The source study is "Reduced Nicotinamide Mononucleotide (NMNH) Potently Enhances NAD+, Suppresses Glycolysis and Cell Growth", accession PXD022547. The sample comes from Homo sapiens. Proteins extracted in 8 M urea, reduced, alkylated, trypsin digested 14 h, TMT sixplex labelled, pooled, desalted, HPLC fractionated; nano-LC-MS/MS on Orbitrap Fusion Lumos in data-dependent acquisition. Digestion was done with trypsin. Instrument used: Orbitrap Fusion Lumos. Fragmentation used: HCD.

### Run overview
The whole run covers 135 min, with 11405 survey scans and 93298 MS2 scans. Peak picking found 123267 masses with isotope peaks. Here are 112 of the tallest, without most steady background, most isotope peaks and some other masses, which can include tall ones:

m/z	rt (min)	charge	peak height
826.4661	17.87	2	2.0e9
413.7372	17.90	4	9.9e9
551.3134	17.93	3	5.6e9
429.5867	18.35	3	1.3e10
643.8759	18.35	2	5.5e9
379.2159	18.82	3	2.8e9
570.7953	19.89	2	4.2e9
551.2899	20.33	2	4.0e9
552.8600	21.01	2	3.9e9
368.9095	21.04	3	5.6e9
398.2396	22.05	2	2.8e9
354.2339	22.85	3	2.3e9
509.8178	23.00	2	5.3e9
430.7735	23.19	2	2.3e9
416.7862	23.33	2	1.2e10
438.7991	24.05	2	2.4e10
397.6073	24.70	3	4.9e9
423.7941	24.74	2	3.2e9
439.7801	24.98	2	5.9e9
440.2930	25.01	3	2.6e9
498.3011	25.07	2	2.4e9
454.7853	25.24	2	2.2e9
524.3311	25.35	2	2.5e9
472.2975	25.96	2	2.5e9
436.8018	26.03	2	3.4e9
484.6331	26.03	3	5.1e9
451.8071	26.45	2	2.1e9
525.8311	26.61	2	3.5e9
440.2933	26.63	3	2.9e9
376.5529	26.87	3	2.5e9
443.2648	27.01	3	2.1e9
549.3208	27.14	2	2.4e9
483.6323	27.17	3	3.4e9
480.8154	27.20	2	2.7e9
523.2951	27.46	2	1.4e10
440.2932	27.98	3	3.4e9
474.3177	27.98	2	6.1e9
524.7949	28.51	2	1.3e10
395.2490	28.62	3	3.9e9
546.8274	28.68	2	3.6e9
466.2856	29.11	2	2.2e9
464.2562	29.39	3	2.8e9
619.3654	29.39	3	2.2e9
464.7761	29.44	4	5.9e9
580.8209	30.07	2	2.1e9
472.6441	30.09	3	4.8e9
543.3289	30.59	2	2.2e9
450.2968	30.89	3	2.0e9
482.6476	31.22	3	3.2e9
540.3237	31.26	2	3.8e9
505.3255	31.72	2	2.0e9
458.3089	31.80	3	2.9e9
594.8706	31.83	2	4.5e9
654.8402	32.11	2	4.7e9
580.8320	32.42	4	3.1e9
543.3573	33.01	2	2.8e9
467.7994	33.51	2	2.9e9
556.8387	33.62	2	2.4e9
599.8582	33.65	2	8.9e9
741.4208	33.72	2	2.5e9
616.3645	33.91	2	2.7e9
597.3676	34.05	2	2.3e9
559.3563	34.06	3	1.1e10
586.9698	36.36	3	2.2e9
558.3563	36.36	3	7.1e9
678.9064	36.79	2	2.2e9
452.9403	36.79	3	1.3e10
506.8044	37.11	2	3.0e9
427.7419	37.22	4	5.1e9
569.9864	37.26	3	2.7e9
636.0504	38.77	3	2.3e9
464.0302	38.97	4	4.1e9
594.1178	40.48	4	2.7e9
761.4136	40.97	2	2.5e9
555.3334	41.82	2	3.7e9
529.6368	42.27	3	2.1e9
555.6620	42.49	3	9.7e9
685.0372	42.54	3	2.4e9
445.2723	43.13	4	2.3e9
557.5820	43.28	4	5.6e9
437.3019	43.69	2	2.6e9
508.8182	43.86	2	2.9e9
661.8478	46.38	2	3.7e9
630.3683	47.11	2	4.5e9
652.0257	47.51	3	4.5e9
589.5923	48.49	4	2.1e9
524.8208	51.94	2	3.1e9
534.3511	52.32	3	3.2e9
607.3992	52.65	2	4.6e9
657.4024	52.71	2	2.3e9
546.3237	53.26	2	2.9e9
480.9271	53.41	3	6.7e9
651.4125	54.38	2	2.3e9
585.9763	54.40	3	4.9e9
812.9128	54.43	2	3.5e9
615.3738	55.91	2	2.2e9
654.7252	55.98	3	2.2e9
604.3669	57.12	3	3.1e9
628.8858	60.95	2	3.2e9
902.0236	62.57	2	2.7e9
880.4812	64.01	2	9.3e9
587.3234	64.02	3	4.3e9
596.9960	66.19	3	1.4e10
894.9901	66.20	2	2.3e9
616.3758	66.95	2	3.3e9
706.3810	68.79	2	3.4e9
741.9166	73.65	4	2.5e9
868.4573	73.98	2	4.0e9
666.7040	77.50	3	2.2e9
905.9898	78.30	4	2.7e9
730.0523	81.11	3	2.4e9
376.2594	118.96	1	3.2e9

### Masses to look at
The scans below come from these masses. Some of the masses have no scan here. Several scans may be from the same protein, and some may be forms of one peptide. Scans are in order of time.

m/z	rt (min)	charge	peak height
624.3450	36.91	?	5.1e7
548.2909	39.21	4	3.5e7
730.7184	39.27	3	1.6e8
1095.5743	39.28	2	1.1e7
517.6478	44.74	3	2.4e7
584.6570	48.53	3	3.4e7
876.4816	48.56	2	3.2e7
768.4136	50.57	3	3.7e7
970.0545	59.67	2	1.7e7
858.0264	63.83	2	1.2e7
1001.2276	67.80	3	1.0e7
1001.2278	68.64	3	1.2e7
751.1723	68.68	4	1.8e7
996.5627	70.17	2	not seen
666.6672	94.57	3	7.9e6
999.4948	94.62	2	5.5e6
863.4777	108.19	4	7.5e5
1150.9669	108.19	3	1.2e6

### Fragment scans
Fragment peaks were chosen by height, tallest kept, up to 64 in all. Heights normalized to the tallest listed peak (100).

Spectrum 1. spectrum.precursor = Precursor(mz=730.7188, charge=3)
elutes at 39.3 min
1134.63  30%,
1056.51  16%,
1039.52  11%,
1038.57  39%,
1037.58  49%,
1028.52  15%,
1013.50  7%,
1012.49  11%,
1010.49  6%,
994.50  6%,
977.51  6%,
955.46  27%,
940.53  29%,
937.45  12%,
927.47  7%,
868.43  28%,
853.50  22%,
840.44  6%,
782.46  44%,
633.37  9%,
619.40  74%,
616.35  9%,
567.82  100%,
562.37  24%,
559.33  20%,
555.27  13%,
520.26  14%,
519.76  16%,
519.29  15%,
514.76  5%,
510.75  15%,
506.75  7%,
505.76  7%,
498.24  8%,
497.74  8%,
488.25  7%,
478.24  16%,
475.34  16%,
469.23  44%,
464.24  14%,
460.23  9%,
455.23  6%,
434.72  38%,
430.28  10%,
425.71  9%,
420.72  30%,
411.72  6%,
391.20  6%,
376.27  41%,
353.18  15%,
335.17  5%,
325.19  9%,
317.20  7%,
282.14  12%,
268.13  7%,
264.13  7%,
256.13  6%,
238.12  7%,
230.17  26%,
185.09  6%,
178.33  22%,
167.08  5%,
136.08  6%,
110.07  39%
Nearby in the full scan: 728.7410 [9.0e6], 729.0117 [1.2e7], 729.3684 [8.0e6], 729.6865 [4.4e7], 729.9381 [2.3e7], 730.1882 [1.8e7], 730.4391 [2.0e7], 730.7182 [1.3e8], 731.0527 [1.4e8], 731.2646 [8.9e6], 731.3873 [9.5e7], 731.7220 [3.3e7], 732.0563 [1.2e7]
Fragment ions: 376.27 is y1, 475.34 is y2, 562.37 is y3, 619.40 is y4, 782.46 is y5, 853.50 is y6, 940.53 is y7, 1037.58 is y8, 519.29 is y8^2, 1134.63 is y9, 567.82 is y9^2, 317.20 is b1, 430.28 is b2, 559.33 is b3, 616.35 is b4, 868.43 is b6, 434.72 is b6^2, 955.46 is b7, 478.24 is b7^2, 1056.51 is b8, 425.71 is b6-H2O^2, 937.45 is b7-H2O, 469.23 is b7-H2O^2, 840.44 is a6, 927.47 is a7, 1028.52 is a8, 167.08 is int. PS-H2O, 185.09 is int. PS, 238.12 is int. PSA-H2O, 256.13 is int. PSA, 264.13 is int. PPS-H2O, 282.14 is int. PPS, 353.18 is int. PPSA, 110.07 is immonium H, 136.08 is immonium Y, 230.17 is cleaved tag
Match: (+229.16)-SLEGDHSTPPSAYGSVK(+229.16)
Confidence: high, 99%
Close rivals: none in contention
Source protein: Annexin A2 (ANXA2, P07355) (or a close relative)

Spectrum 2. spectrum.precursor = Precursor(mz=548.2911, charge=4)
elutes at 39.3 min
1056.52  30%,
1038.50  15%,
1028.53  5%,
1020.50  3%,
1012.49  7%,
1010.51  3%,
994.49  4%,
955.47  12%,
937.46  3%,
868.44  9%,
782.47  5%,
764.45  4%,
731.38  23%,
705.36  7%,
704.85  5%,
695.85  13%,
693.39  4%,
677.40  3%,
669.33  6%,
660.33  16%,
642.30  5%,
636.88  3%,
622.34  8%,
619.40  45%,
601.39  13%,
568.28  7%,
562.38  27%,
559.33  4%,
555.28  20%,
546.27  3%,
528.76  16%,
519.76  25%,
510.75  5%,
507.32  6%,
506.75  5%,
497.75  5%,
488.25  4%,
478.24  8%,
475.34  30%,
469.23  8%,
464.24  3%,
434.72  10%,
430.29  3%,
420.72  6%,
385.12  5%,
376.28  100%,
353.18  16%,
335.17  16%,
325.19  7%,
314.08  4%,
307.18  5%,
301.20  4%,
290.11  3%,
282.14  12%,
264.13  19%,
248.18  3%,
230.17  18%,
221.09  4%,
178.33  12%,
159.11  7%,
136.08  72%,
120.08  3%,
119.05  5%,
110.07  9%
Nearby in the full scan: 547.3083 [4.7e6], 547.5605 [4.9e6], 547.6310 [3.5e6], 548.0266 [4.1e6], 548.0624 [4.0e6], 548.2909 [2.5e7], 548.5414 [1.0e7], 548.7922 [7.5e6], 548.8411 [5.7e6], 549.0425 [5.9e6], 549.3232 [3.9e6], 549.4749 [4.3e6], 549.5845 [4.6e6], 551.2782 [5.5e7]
Same neutral mass as scan 1, in a different charge state and at about the same time. Recurring here: scan 1's b7, b7^2, b8, y1, y2, y3, y4 and y5.
Fragment ions: 376.28 is y1, 475.34 is y2, 562.38 is y3, 619.40 is y4, 782.47 is y5, 430.29 is b2, 559.33 is b3, 731.38 is b5, 868.44 is b6, 434.72 is b6^2, 955.47 is b7, 478.24 is b7^2, 1056.52 is b8, 528.76 is b8^2, 669.33 is b11^2, 704.85 is b12^2, 601.39 is y4-H2O, 301.20 is y4-H2O^2, 764.45 is y5-H2O, 469.23 is b7-H2O^2, 1038.50 is b8-H2O, 519.76 is b8-H2O^2, 568.28 is b9-H2O^2, 660.33 is b11-H2O^2, 695.85 is b12-H2O^2, 1028.53 is a8, 221.09 is int. YG, 264.13 is int. PPS-H2O, 282.14 is int. PPS, 353.18 is int. PPSA, 110.07 is immonium H, 136.08 is immonium Y, 230.17 is cleaved tag, 705.36 is b12^2 M+1
Match: (+229.16)-SLEGDHSTPPSAYGSVK(+229.16)
Confidence: high, 99%
Close rivals: none in contention
Source protein: Annexin A2 (ANXA2, P07355) (or a close relative)

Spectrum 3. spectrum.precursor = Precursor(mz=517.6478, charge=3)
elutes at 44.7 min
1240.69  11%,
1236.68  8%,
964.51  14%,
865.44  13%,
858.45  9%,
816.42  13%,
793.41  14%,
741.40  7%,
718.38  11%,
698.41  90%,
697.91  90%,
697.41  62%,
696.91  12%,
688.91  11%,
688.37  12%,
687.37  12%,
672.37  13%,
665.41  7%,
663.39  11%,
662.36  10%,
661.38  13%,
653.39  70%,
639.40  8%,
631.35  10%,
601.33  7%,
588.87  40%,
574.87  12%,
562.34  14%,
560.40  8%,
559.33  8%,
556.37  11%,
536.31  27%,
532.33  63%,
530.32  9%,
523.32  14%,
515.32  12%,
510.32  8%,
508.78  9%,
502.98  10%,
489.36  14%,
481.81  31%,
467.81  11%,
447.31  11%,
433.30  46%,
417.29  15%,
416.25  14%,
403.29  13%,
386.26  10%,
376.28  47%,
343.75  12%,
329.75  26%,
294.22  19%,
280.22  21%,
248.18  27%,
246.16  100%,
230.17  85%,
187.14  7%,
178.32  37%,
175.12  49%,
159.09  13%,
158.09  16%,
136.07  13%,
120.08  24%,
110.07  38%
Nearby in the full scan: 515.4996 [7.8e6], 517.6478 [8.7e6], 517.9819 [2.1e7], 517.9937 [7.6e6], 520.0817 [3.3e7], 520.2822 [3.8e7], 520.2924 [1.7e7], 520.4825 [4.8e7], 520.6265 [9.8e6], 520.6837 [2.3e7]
Fragment ions: 175.12 is y1, 246.16 is y2, 718.38 is y6, 865.44 is y7, 964.51 is y8, 294.22 is b1^2, 343.75 is b2^2, 417.29 is b3^2, 481.81 is b4^2, 532.33 is b5^2, 588.87 is b6^2, 653.39 is b7^2, 158.09 is y1-NH3, 523.32 is b5-H2O^2, 120.08 is immonium F, 230.17 is cleaved tag
Match: (+229.16)-K(+229.16)VFETLEAR
Confidence: high, 99%
Close rivals: none in contention
Source protein: Nuclear factor NF-kappa-B p105 subunit (NFKB1, P19838)

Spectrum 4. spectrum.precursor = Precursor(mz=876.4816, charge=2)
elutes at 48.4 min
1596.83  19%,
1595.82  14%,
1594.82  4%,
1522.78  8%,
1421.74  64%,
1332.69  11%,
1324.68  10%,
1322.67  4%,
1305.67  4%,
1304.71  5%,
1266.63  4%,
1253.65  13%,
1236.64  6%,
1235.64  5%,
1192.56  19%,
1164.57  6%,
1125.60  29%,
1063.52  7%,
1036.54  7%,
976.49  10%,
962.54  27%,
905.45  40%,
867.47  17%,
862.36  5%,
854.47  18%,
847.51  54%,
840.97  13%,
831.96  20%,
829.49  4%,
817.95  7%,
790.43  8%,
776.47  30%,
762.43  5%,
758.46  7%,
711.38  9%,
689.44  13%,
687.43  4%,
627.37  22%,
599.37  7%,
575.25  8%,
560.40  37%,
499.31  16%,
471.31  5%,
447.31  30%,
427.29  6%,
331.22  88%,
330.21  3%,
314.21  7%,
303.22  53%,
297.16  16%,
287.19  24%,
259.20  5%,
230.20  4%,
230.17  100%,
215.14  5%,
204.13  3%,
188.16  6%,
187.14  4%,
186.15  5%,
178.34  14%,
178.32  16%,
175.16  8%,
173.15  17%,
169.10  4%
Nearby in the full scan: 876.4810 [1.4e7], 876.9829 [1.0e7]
Fragment ions: 447.31 is y2, 560.40 is y3, 689.44 is y4, 776.47 is y5, 847.51 is y6, 962.54 is y7, 1125.60 is y8, 1253.65 is y9, 1324.68 is y10, 1421.74 is y11, 711.38 is y11^2, 331.22 is b1, 499.31 is b3, 627.37 is b4, 790.43 is b5, 905.45 is b6, 976.49 is b7, 1063.52 is b8, 1192.56 is b9, 1305.67 is b10, 831.96 is b11^2, 758.46 is y5-H2O, 829.49 is y6-H2O, 1235.64 is y9-H2O, 1236.64 is y9-NH3, 303.22 is a1, 471.31 is a3, 599.37 is a4, 762.43 is a5, 1164.57 is a9, 867.47 is p-H2O^2, 169.10 is int. PA, 297.16 is int. PAQ, 575.25 is int. PAQYD, 687.43 is int. SELK(+229.16), 230.17 is cleaved tag
Match: (+229.16)-TPAQYDASELK(+229.16)A
Confidence: high, 99%
Close rivals: none in contention
Source protein: Annexin A2 (ANXA2, P07355) (or a close relative)

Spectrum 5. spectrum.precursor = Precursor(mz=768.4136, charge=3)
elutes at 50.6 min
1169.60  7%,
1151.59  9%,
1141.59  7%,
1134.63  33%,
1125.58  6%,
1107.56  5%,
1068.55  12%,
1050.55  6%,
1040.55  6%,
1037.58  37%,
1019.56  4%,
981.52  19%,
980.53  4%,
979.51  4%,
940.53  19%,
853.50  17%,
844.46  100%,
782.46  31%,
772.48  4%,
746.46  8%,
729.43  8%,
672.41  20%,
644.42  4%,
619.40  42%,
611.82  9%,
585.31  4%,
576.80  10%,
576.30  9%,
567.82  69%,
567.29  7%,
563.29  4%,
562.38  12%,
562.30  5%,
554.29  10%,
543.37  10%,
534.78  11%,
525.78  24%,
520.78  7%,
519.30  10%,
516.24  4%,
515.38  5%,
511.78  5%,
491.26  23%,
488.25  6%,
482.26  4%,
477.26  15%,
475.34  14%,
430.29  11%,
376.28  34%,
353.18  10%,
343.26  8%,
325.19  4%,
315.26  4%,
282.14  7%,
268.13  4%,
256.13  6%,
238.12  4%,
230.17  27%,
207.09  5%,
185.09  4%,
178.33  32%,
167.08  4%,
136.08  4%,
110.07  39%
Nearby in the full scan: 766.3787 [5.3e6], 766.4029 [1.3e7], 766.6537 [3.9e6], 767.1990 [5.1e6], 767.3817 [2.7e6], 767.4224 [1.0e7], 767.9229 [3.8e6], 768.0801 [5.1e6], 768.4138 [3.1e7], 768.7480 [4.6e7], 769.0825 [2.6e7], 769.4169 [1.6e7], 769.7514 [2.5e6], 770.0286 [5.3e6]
Against scan 2, the neutral mass is about 113.08 Da heavier. The peaks in common include scan 2's y1, y2, y3, y4 and y5. Moved by the same mass, divided by the ion's charge: that scan's b2 to 543.37 (b3 here), b3 to 672.41 (b4 here), b5 to 844.46 (b6 here), b6 to 981.52 (b7 here), b6^2 to 491.26 (b7^2 here).
Fragment ions: 376.28 is y1, 475.34 is y2, 562.38 is y3, 619.40 is y4, 782.46 is y5, 853.50 is y6, 940.53 is y7, 1037.58 is y8, 519.30 is y8^2, 1134.63 is y9, 567.82 is y9^2, 343.26 is b1, 430.29 is b2, 543.37 is b3, 672.41 is b4, 729.43 is b5, 844.46 is b6, 981.52 is b7, 491.26 is b7^2, 1068.55 is b8, 534.78 is b8^2, 1169.60 is b9, 585.31 is b9^2, 482.26 is b7-H2O^2, 1050.55 is b8-H2O, 525.78 is b8-H2O^2, 1151.59 is b9-H2O, 576.30 is b9-H2O^2, 315.26 is a1, 515.38 is a3, 644.42 is a4, 1040.55 is a8, 167.08 is int. PS-H2O, 185.09 is int. PS, 238.12 is int. PSA-H2O, 256.13 is int. PSA, 282.14 is int. PPS, 353.18 is int. PPSA, 516.24 is int. PPSAY, 110.07 is immonium H, 136.08 is immonium Y, 230.17 is cleaved tag, 576.80 is b9-H2O^2 M+1
Match: (+229.16)-LSLEGDHSTPPSAYGSVK(+229.16)
Confidence: high, 99%
Close rivals: none in contention
Source protein: Annexin A2 (ANXA2, P07355) (or a close relative)

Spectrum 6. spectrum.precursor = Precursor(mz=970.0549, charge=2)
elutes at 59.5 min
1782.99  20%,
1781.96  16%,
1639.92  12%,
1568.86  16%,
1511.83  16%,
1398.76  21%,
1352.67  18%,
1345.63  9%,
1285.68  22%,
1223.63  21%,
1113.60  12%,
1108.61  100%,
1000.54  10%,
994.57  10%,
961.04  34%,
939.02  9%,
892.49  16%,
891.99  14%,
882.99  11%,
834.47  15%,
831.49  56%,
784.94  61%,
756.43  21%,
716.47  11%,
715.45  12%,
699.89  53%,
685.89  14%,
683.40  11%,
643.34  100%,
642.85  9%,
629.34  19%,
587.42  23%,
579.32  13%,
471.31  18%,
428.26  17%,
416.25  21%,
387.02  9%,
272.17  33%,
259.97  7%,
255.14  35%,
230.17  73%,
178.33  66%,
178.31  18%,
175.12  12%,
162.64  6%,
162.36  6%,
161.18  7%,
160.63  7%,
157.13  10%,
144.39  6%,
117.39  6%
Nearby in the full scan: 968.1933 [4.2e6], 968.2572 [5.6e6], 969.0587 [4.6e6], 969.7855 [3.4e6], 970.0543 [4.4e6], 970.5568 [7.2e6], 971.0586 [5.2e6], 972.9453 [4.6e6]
Fragment ions: 175.12 is y1, 272.17 is y2, 428.26 is y4, 1108.61 is y9, 1223.63 is y10, 1352.67 is y11, 587.42 is b1, 716.47 is b2, 831.49 is b3, 994.57 is b4, 1285.68 is b6, 643.34 is b6^2, 1398.76 is b7, 699.89 is b7^2, 1511.83 is b8, 756.43 is b8^2, 1568.86 is b9, 784.94 is b9^2, 834.47 is b10^2, 882.99 is b11^2, 255.14 is y2-NH3, 961.04 is p-H2O^2, 230.17 is cleaved tag
Match: (+229.16)-K(+229.16)EDYYQILGVPR
Confidence: high, 99%
Close rivals: none in contention
Source protein: DnaJ homolog subfamily A member 3, mitochondrial (DNAJA3, Q96EY1)

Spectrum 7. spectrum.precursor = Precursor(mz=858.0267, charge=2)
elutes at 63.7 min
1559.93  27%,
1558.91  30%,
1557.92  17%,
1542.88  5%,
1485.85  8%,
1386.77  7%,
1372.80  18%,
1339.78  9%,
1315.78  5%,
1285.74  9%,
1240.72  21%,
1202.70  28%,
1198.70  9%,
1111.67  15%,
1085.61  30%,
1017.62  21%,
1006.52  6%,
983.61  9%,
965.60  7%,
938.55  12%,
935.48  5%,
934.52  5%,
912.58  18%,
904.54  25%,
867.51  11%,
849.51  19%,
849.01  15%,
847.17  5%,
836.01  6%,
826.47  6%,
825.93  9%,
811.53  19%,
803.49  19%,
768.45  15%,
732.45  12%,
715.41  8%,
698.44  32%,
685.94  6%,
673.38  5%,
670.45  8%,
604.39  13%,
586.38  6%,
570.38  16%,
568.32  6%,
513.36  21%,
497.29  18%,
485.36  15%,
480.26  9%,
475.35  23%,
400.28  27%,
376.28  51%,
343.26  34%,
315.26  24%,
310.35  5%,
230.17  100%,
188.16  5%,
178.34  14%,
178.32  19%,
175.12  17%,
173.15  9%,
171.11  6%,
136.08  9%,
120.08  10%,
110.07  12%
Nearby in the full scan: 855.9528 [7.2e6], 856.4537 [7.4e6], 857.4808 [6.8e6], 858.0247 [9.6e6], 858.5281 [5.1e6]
Fragment ions: 376.28 is y1, 475.35 is y2, 604.39 is y3, 732.45 is y4, 803.49 is y5, 904.54 is y6, 1017.62 is y7, 1202.70 is y9, 1315.78 is y10, 1372.80 is y11, 343.26 is b1, 400.28 is b2, 513.36 is b3, 570.38 is b4, 698.44 is b5, 811.53 is b6, 912.58 is b7, 983.61 is b8, 1111.67 is b9, 1240.72 is b10, 1339.78 is b11, 586.38 is y3-H2O, 715.41 is y4-NH3, 965.60 is b8-H2O, 315.26 is a1, 485.36 is a3, 849.51 is p-NH3^2, 171.11 is int. GI, 230.17 is cleaved tag
Match: (+229.16)-LGIGQLTAQEVK(+229.16)
Confidence: high, 99%
Close rivals: none in contention
Source protein: LETM1 domain-containing protein 1 (LETMD1, Q6P1Q0)

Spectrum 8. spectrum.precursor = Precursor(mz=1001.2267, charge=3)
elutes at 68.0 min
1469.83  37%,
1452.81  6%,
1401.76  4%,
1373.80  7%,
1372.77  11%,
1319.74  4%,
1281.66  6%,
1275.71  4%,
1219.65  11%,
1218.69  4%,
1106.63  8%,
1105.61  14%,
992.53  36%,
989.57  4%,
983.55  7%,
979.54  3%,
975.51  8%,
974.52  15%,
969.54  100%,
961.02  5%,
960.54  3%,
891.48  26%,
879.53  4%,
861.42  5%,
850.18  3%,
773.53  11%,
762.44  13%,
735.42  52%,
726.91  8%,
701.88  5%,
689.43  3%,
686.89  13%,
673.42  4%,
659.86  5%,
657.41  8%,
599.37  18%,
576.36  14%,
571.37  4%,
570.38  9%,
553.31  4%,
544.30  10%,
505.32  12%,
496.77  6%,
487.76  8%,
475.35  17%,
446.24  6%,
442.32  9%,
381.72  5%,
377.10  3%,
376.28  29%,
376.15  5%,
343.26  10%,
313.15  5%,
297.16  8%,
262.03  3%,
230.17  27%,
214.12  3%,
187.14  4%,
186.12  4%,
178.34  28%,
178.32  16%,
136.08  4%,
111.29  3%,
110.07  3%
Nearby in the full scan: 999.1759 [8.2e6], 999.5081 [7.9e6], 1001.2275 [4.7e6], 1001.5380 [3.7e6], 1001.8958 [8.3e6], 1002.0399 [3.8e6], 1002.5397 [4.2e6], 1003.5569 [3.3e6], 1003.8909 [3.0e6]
Fragment ions: 773.53 is y4, 1218.69 is y8, 1275.71 is y9, 1372.77 is y10, 686.89 is y10^2, 1469.83 is y11, 735.42 is y11^2, 599.37 is b4, 762.44 is b5, 891.48 is b6, 992.53 is b7, 1105.61 is b8, 1219.65 is b9, 1452.81 is y11-NH3, 726.91 is y11-NH3^2, 974.52 is b7-H2O, 975.51 is b7-NH3, 1401.76 is b11-H2O, 186.12 is int. NV-CO, 214.12 is int. NV, 136.08 is immonium Y, 230.17 is cleaved tag
Match: (+229.16)-AQGLYETINVTIPPGTQTDQK(+229.16)IR
Confidence: high, 99%
Close rivals: none in contention
Source protein: DnaJ homolog subfamily A member 3, mitochondrial (DNAJA3, Q96EY1)

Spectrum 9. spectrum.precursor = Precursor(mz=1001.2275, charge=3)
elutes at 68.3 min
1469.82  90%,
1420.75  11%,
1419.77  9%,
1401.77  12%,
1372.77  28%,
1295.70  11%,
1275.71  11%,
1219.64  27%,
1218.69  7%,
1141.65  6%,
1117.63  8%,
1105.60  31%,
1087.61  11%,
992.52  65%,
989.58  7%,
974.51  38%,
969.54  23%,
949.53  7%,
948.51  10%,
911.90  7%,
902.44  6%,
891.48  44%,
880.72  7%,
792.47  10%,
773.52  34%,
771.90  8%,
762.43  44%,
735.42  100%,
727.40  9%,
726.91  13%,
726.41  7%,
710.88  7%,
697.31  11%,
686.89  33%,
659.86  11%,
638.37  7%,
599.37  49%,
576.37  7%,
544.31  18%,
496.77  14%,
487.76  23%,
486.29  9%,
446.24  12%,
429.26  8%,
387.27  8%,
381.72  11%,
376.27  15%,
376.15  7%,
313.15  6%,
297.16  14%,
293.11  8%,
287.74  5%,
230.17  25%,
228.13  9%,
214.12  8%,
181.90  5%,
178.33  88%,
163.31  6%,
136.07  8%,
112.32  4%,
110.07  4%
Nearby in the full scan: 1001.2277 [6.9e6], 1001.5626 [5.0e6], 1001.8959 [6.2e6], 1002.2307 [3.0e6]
Same precursor as scan 8 and at about the same time. The peaks in common include scan 8's b9, y4, y8, y9, y10, y10^2, y11 and y11^2.
Fragment ions: 773.52 is y4, 387.27 is y4^2, 989.58 is y6, 1117.63 is y7, 1218.69 is y8, 1275.71 is y9, 638.37 is y9^2, 1372.77 is y10, 686.89 is y10^2, 1469.82 is y11, 735.42 is y11^2, 429.26 is b2, 486.29 is b3, 599.37 is b4, 762.43 is b5, 891.48 is b6, 992.52 is b7, 1105.60 is b8, 1219.64 is b9, 1419.77 is b11, 726.41 is y11-H2O^2, 726.91 is y11-NH3^2, 974.51 is b7-H2O, 1087.61 is b8-H2O, 1401.77 is b11-H2O, 214.12 is int. NV, 228.13 is int. IN, 293.11 is int. YE, 136.07 is immonium Y, 230.17 is cleaved tag
Match: (+229.16)-AQGLYETINVTIPPGTQTDQK(+229.16)IR
Confidence: high, 99%
Close rivals: none in contention
Source protein: DnaJ homolog subfamily A member 3, mitochondrial (DNAJA3, Q96EY1)

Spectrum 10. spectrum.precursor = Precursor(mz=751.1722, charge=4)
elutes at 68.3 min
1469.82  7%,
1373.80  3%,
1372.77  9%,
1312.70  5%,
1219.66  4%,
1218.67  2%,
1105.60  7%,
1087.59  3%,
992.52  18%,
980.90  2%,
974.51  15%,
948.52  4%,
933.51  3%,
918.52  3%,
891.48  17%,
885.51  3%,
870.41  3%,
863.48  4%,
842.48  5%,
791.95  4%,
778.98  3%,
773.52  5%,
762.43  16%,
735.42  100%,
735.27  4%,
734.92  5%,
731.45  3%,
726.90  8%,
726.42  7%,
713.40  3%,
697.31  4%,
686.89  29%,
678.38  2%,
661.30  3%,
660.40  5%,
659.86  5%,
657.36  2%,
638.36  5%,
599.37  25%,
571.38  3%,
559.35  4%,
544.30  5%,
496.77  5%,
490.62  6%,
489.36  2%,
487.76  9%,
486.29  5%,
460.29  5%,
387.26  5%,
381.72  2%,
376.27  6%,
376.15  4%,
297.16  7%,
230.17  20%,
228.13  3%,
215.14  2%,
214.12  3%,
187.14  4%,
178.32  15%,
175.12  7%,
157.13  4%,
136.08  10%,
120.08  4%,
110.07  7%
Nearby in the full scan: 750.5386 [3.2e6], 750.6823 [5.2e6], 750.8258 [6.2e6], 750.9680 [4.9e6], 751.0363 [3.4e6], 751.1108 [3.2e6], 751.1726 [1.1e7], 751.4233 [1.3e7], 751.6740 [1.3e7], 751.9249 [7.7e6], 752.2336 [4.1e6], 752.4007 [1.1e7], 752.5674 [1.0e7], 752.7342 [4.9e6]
The same neutral mass as scan 9, at another charge and at about the same time. Recurring here: that scan's b9, y4, y4^2, y9^2, y10, y10^2, y11 and y11^2.
Fragment ions: 175.12 is y1, 773.52 is y4, 387.26 is y4^2, 638.36 is y9^2, 1372.77 is y10, 686.89 is y10^2, 1469.82 is y11, 735.42 is y11^2, 490.62 is y11^3, 791.95 is y12^2, 842.48 is y13^2, 486.29 is b3, 599.37 is b4, 762.43 is b5, 891.48 is b6, 992.52 is b7, 1105.60 is b8, 1219.66 is b9, 678.38 is y10-NH3^2, 726.42 is y11-H2O^2, 726.90 is y11-NH3^2, 974.51 is b7-H2O, 1087.59 is b8-H2O, 571.38 is a4, 863.48 is a6, 187.14 is int. TI-CO, 214.12 is int. NV, 215.14 is int. TI, 228.13 is int. IN, 136.08 is immonium Y, 230.17 is cleaved tag
Match: (+229.16)-AQGLYETINVTIPPGTQTDQK(+229.16)IR
Confidence: high, 99%
Close rivals: none in contention
Source protein: DnaJ homolog subfamily A member 3, mitochondrial (DNAJA3, Q96EY1)

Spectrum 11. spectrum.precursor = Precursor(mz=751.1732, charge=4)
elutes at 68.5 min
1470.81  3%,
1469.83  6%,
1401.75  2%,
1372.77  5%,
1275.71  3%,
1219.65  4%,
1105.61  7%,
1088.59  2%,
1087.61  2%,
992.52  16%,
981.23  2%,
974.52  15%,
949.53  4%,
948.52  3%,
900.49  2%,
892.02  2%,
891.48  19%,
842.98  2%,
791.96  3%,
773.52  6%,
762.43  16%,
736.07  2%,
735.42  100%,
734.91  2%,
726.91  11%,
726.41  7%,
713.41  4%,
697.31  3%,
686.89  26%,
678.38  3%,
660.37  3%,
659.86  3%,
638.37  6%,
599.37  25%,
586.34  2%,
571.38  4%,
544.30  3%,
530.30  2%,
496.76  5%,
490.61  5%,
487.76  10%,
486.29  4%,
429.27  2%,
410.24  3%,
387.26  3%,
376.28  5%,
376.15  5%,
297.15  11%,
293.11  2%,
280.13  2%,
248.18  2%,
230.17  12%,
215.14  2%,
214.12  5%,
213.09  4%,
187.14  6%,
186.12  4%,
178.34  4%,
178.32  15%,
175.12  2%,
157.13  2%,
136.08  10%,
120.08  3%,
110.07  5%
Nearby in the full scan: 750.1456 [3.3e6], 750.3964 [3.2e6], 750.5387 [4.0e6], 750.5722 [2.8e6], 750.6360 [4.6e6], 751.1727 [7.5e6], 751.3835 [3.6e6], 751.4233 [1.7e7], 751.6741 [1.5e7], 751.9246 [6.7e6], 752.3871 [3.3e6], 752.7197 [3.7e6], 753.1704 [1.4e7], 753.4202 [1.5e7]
Same neutral mass as scan 9, in a different charge state and at about the same time. Shared peaks include scan 9's b9, y4, y4^2, y9^2, y10, y10^2, y11 and y11^2.
Fragment ions: 175.12 is y1, 773.52 is y4, 387.26 is y4^2, 638.37 is y9^2, 1372.77 is y10, 686.89 is y10^2, 1469.83 is y11, 735.42 is y11^2, 490.61 is y11^3, 791.96 is y12^2, 892.02 is y14^2, 429.27 is b2, 486.29 is b3, 599.37 is b4, 762.43 is b5, 891.48 is b6, 992.52 is b7, 1105.61 is b8, 1219.65 is b9, 678.38 is y10-NH3^2, 726.41 is y11-H2O^2, 726.91 is y11-NH3^2, 974.52 is b7-H2O, 1087.61 is b8-H2O, 1088.59 is b8-NH3, 1401.75 is b11-H2O, 571.38 is a4, 186.12 is int. NV-CO, 187.14 is int. TI-CO, 214.12 is int. NV, 215.14 is int. TI, 293.11 is int. YE, 136.08 is immonium Y, 230.17 is cleaved tag
Match: (+229.16)-AQGLYETINVTIPPGTQTDQK(+229.16)IR
Confidence: high, 99%
Close rivals: none in contention
Source protein: DnaJ homolog subfamily A member 3, mitochondrial (DNAJA3, Q96EY1)

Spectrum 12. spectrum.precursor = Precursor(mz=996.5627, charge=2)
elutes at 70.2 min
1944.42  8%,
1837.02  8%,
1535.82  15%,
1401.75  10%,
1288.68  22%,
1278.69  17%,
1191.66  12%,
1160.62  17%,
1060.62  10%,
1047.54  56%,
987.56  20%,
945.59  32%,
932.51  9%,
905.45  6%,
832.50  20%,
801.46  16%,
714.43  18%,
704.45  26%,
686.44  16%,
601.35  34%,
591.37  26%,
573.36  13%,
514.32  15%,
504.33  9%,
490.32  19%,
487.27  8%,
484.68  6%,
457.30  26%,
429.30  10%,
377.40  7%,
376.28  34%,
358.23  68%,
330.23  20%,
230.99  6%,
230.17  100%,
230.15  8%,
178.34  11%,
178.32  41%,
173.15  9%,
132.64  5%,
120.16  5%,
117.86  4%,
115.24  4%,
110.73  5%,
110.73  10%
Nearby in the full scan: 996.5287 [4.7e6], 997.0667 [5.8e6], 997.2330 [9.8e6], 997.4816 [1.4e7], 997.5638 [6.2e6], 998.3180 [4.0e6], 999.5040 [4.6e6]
Fragment ions: 376.28 is y1, 490.32 is y2, 591.37 is y3, 704.45 is y4, 832.50 is y5, 945.59 is y6, 1060.62 is y7, 1191.66 is y8, 1278.69 is y9, 1535.82 is y12, 358.23 is b1, 457.30 is b2, 514.32 is b3, 601.35 is b4, 714.43 is b5, 801.46 is b6, 932.51 is b7, 1047.54 is b8, 1160.62 is b9, 1288.68 is b10, 1401.75 is b11, 573.36 is y3-H2O, 686.44 is y4-H2O, 330.23 is a1, 429.30 is a2, 987.56 is p-H2O^2, 230.17 is cleaved tag
Match: (+229.16)-QVGSISMDLQLTNK(+229.16)
Confidence: high, 99%
Close rivals: none in contention
Source protein: AP-1 complex subunit beta-1 (AP1B1, Q10567)

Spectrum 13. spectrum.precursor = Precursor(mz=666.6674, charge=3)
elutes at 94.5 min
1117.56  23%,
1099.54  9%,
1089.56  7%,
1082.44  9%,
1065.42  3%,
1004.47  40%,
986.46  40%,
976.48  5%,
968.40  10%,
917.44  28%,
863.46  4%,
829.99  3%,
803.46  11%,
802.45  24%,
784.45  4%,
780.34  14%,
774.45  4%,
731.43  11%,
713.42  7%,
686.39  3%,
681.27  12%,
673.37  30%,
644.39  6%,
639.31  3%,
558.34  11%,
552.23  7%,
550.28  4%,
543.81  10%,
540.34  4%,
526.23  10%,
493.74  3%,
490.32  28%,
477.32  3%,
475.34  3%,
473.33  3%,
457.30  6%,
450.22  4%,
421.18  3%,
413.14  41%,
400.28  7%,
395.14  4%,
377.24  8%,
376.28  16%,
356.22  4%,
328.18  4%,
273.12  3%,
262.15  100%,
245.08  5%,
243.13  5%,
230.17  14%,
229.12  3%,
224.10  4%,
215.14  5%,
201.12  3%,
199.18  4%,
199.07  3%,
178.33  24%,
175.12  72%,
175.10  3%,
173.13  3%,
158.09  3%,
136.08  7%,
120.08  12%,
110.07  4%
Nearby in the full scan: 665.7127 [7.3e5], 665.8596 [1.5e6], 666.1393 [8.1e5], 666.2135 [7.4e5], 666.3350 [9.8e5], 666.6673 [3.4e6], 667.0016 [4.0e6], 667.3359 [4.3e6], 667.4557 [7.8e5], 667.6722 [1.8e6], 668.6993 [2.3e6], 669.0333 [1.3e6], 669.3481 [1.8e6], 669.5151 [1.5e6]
Fragment ions: 175.12 is y1, 262.15 is y2, 413.14 is y3, 526.23 is y4, 639.31 is y5, 400.28 is b2, 457.30 is b3, 558.34 is b4, 673.37 is b5, 917.44 is b7, 1004.47 is b8, 1117.56 is b9, 158.09 is y1-NH3, 395.14 is y3-H2O, 540.34 is b4-H2O, 986.46 is b8-H2O, 1099.54 is b9-H2O, 976.48 is a8, 1089.56 is a9, 173.13 is int. SL-CO, 201.12 is int. SL, 215.14 is int. IE-CO, 243.13 is int. IE, 245.08 is int. DE, 356.22 is int. LIE, 230.17 is cleaved tag
Match: (+229.16)-GLGTDEDSLIEIIC(+47.98)SR
Confidence: fairly high, 90%
Close rivals: none in contention
Source protein: Annexin A2 (ANXA2, P07355) (or a close relative)
Apparently also in the isolation window: (+229.16)-FIPGSALNGMVEMMDR (3+), giving 421.18 is y3, 490.32 is b2, 552.23 is y4, 644.39 is b4, 681.27 is y5, 731.43 is b5, 780.34 is y6, 968.40 is y8, 1082.44 is y9

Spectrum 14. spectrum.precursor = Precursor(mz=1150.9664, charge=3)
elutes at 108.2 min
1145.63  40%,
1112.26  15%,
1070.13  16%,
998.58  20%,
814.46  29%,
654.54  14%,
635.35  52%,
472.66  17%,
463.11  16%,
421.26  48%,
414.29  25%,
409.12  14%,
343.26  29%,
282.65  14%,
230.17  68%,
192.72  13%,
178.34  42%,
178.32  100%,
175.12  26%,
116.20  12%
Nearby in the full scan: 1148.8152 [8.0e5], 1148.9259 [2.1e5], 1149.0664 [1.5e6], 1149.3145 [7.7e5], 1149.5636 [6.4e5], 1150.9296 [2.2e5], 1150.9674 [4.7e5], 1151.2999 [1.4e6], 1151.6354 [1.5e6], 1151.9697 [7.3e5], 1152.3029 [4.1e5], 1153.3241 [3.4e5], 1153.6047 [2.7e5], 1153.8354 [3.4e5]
Fragment ions: 175.12 is y1, 421.26 is y3, 635.35 is y5, 343.26 is b1, 414.29 is b2, 814.46 is b6, 998.58 is b8, 230.17 is cleaved tag
Match: (+229.16)-LASQANIAQVLAELK(+229.16)EYATEVDVDFVR
Confidence: fairly high, 90%
Close rivals: none in contention
Source protein: AP-1 complex subunit beta-1 (AP1B1, Q10567) (or a close relative)

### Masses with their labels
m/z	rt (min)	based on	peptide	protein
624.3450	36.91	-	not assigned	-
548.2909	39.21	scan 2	(+229.16)-SLEGDHSTPPSAYGSVK(+229.16)	ANXA2 (or a close relative)
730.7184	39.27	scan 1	(+229.16)-SLEGDHSTPPSAYGSVK(+229.16)	ANXA2 (or a close relative)
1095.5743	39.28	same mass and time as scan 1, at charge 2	(+229.16)-SLEGDHSTPPSAYGSVK(+229.16)	ANXA2 (or a close relative)
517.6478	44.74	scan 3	(+229.16)-K(+229.16)VFETLEAR	NFKB1
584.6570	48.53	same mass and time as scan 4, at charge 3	(+229.16)-TPAQYDASELK(+229.16)A	ANXA2 (or a close relative)
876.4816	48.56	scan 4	(+229.16)-TPAQYDASELK(+229.16)A	ANXA2 (or a close relative)
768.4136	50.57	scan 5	(+229.16)-LSLEGDHSTPPSAYGSVK(+229.16)	ANXA2 (or a close relative)
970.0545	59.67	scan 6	(+229.16)-K(+229.16)EDYYQILGVPR	DNAJA3
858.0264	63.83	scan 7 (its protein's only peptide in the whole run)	(+229.16)-LGIGQLTAQEVK(+229.16)	LETMD1 (rests on one peptide)
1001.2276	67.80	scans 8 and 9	(+229.16)-AQGLYETINVTIPPGTQTDQK(+229.16)IR	DNAJA3
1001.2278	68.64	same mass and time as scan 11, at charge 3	(+229.16)-AQGLYETINVTIPPGTQTDQK(+229.16)IR	DNAJA3
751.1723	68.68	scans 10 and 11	(+229.16)-AQGLYETINVTIPPGTQTDQK(+229.16)IR	DNAJA3
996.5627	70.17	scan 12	(+229.16)-QVGSISMDLQLTNK(+229.16)	AP1B1
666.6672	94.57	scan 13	(+229.16)-GLGTDEDSLIEIIC(+47.98)SR	ANXA2 (or a close relative)
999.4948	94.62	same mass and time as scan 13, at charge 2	(+229.16)-GLGTDEDSLIEIIC(+47.98)SR	ANXA2 (or a close relative)
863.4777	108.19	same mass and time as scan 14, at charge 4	(+229.16)-LASQANIAQVLAELK(+229.16)EYATEVDVDFVR	AP1B1 (or a close relative)
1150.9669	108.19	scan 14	(+229.16)-LASQANIAQVLAELK(+229.16)EYATEVDVDFVR	AP1B1 (or a close relative)

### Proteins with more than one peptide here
- Scans 1, 2, 4, 5 and 13: 4 peptides of Annexin A2 (ANXA2, P07355). These scans cover residues 11-28, 105-116 and 120-135 of its 339 residues. Each could also come from a close relative.
- Scans 6, 8, 9, 10 and 11: 2 peptides of DnaJ homolog subfamily A member 3, mitochondrial (DNAJA3, Q96EY1). These scans cover residues 91-102 and 365-387 of its 480 residues.
- Scans 12 and 14: 2 peptides of AP-1 complex subunit beta-1 (AP1B1, Q10567). These scans cover residues 345-371 and 741-754 of its 949 residues. 1 of the peptides could also come from a close relative.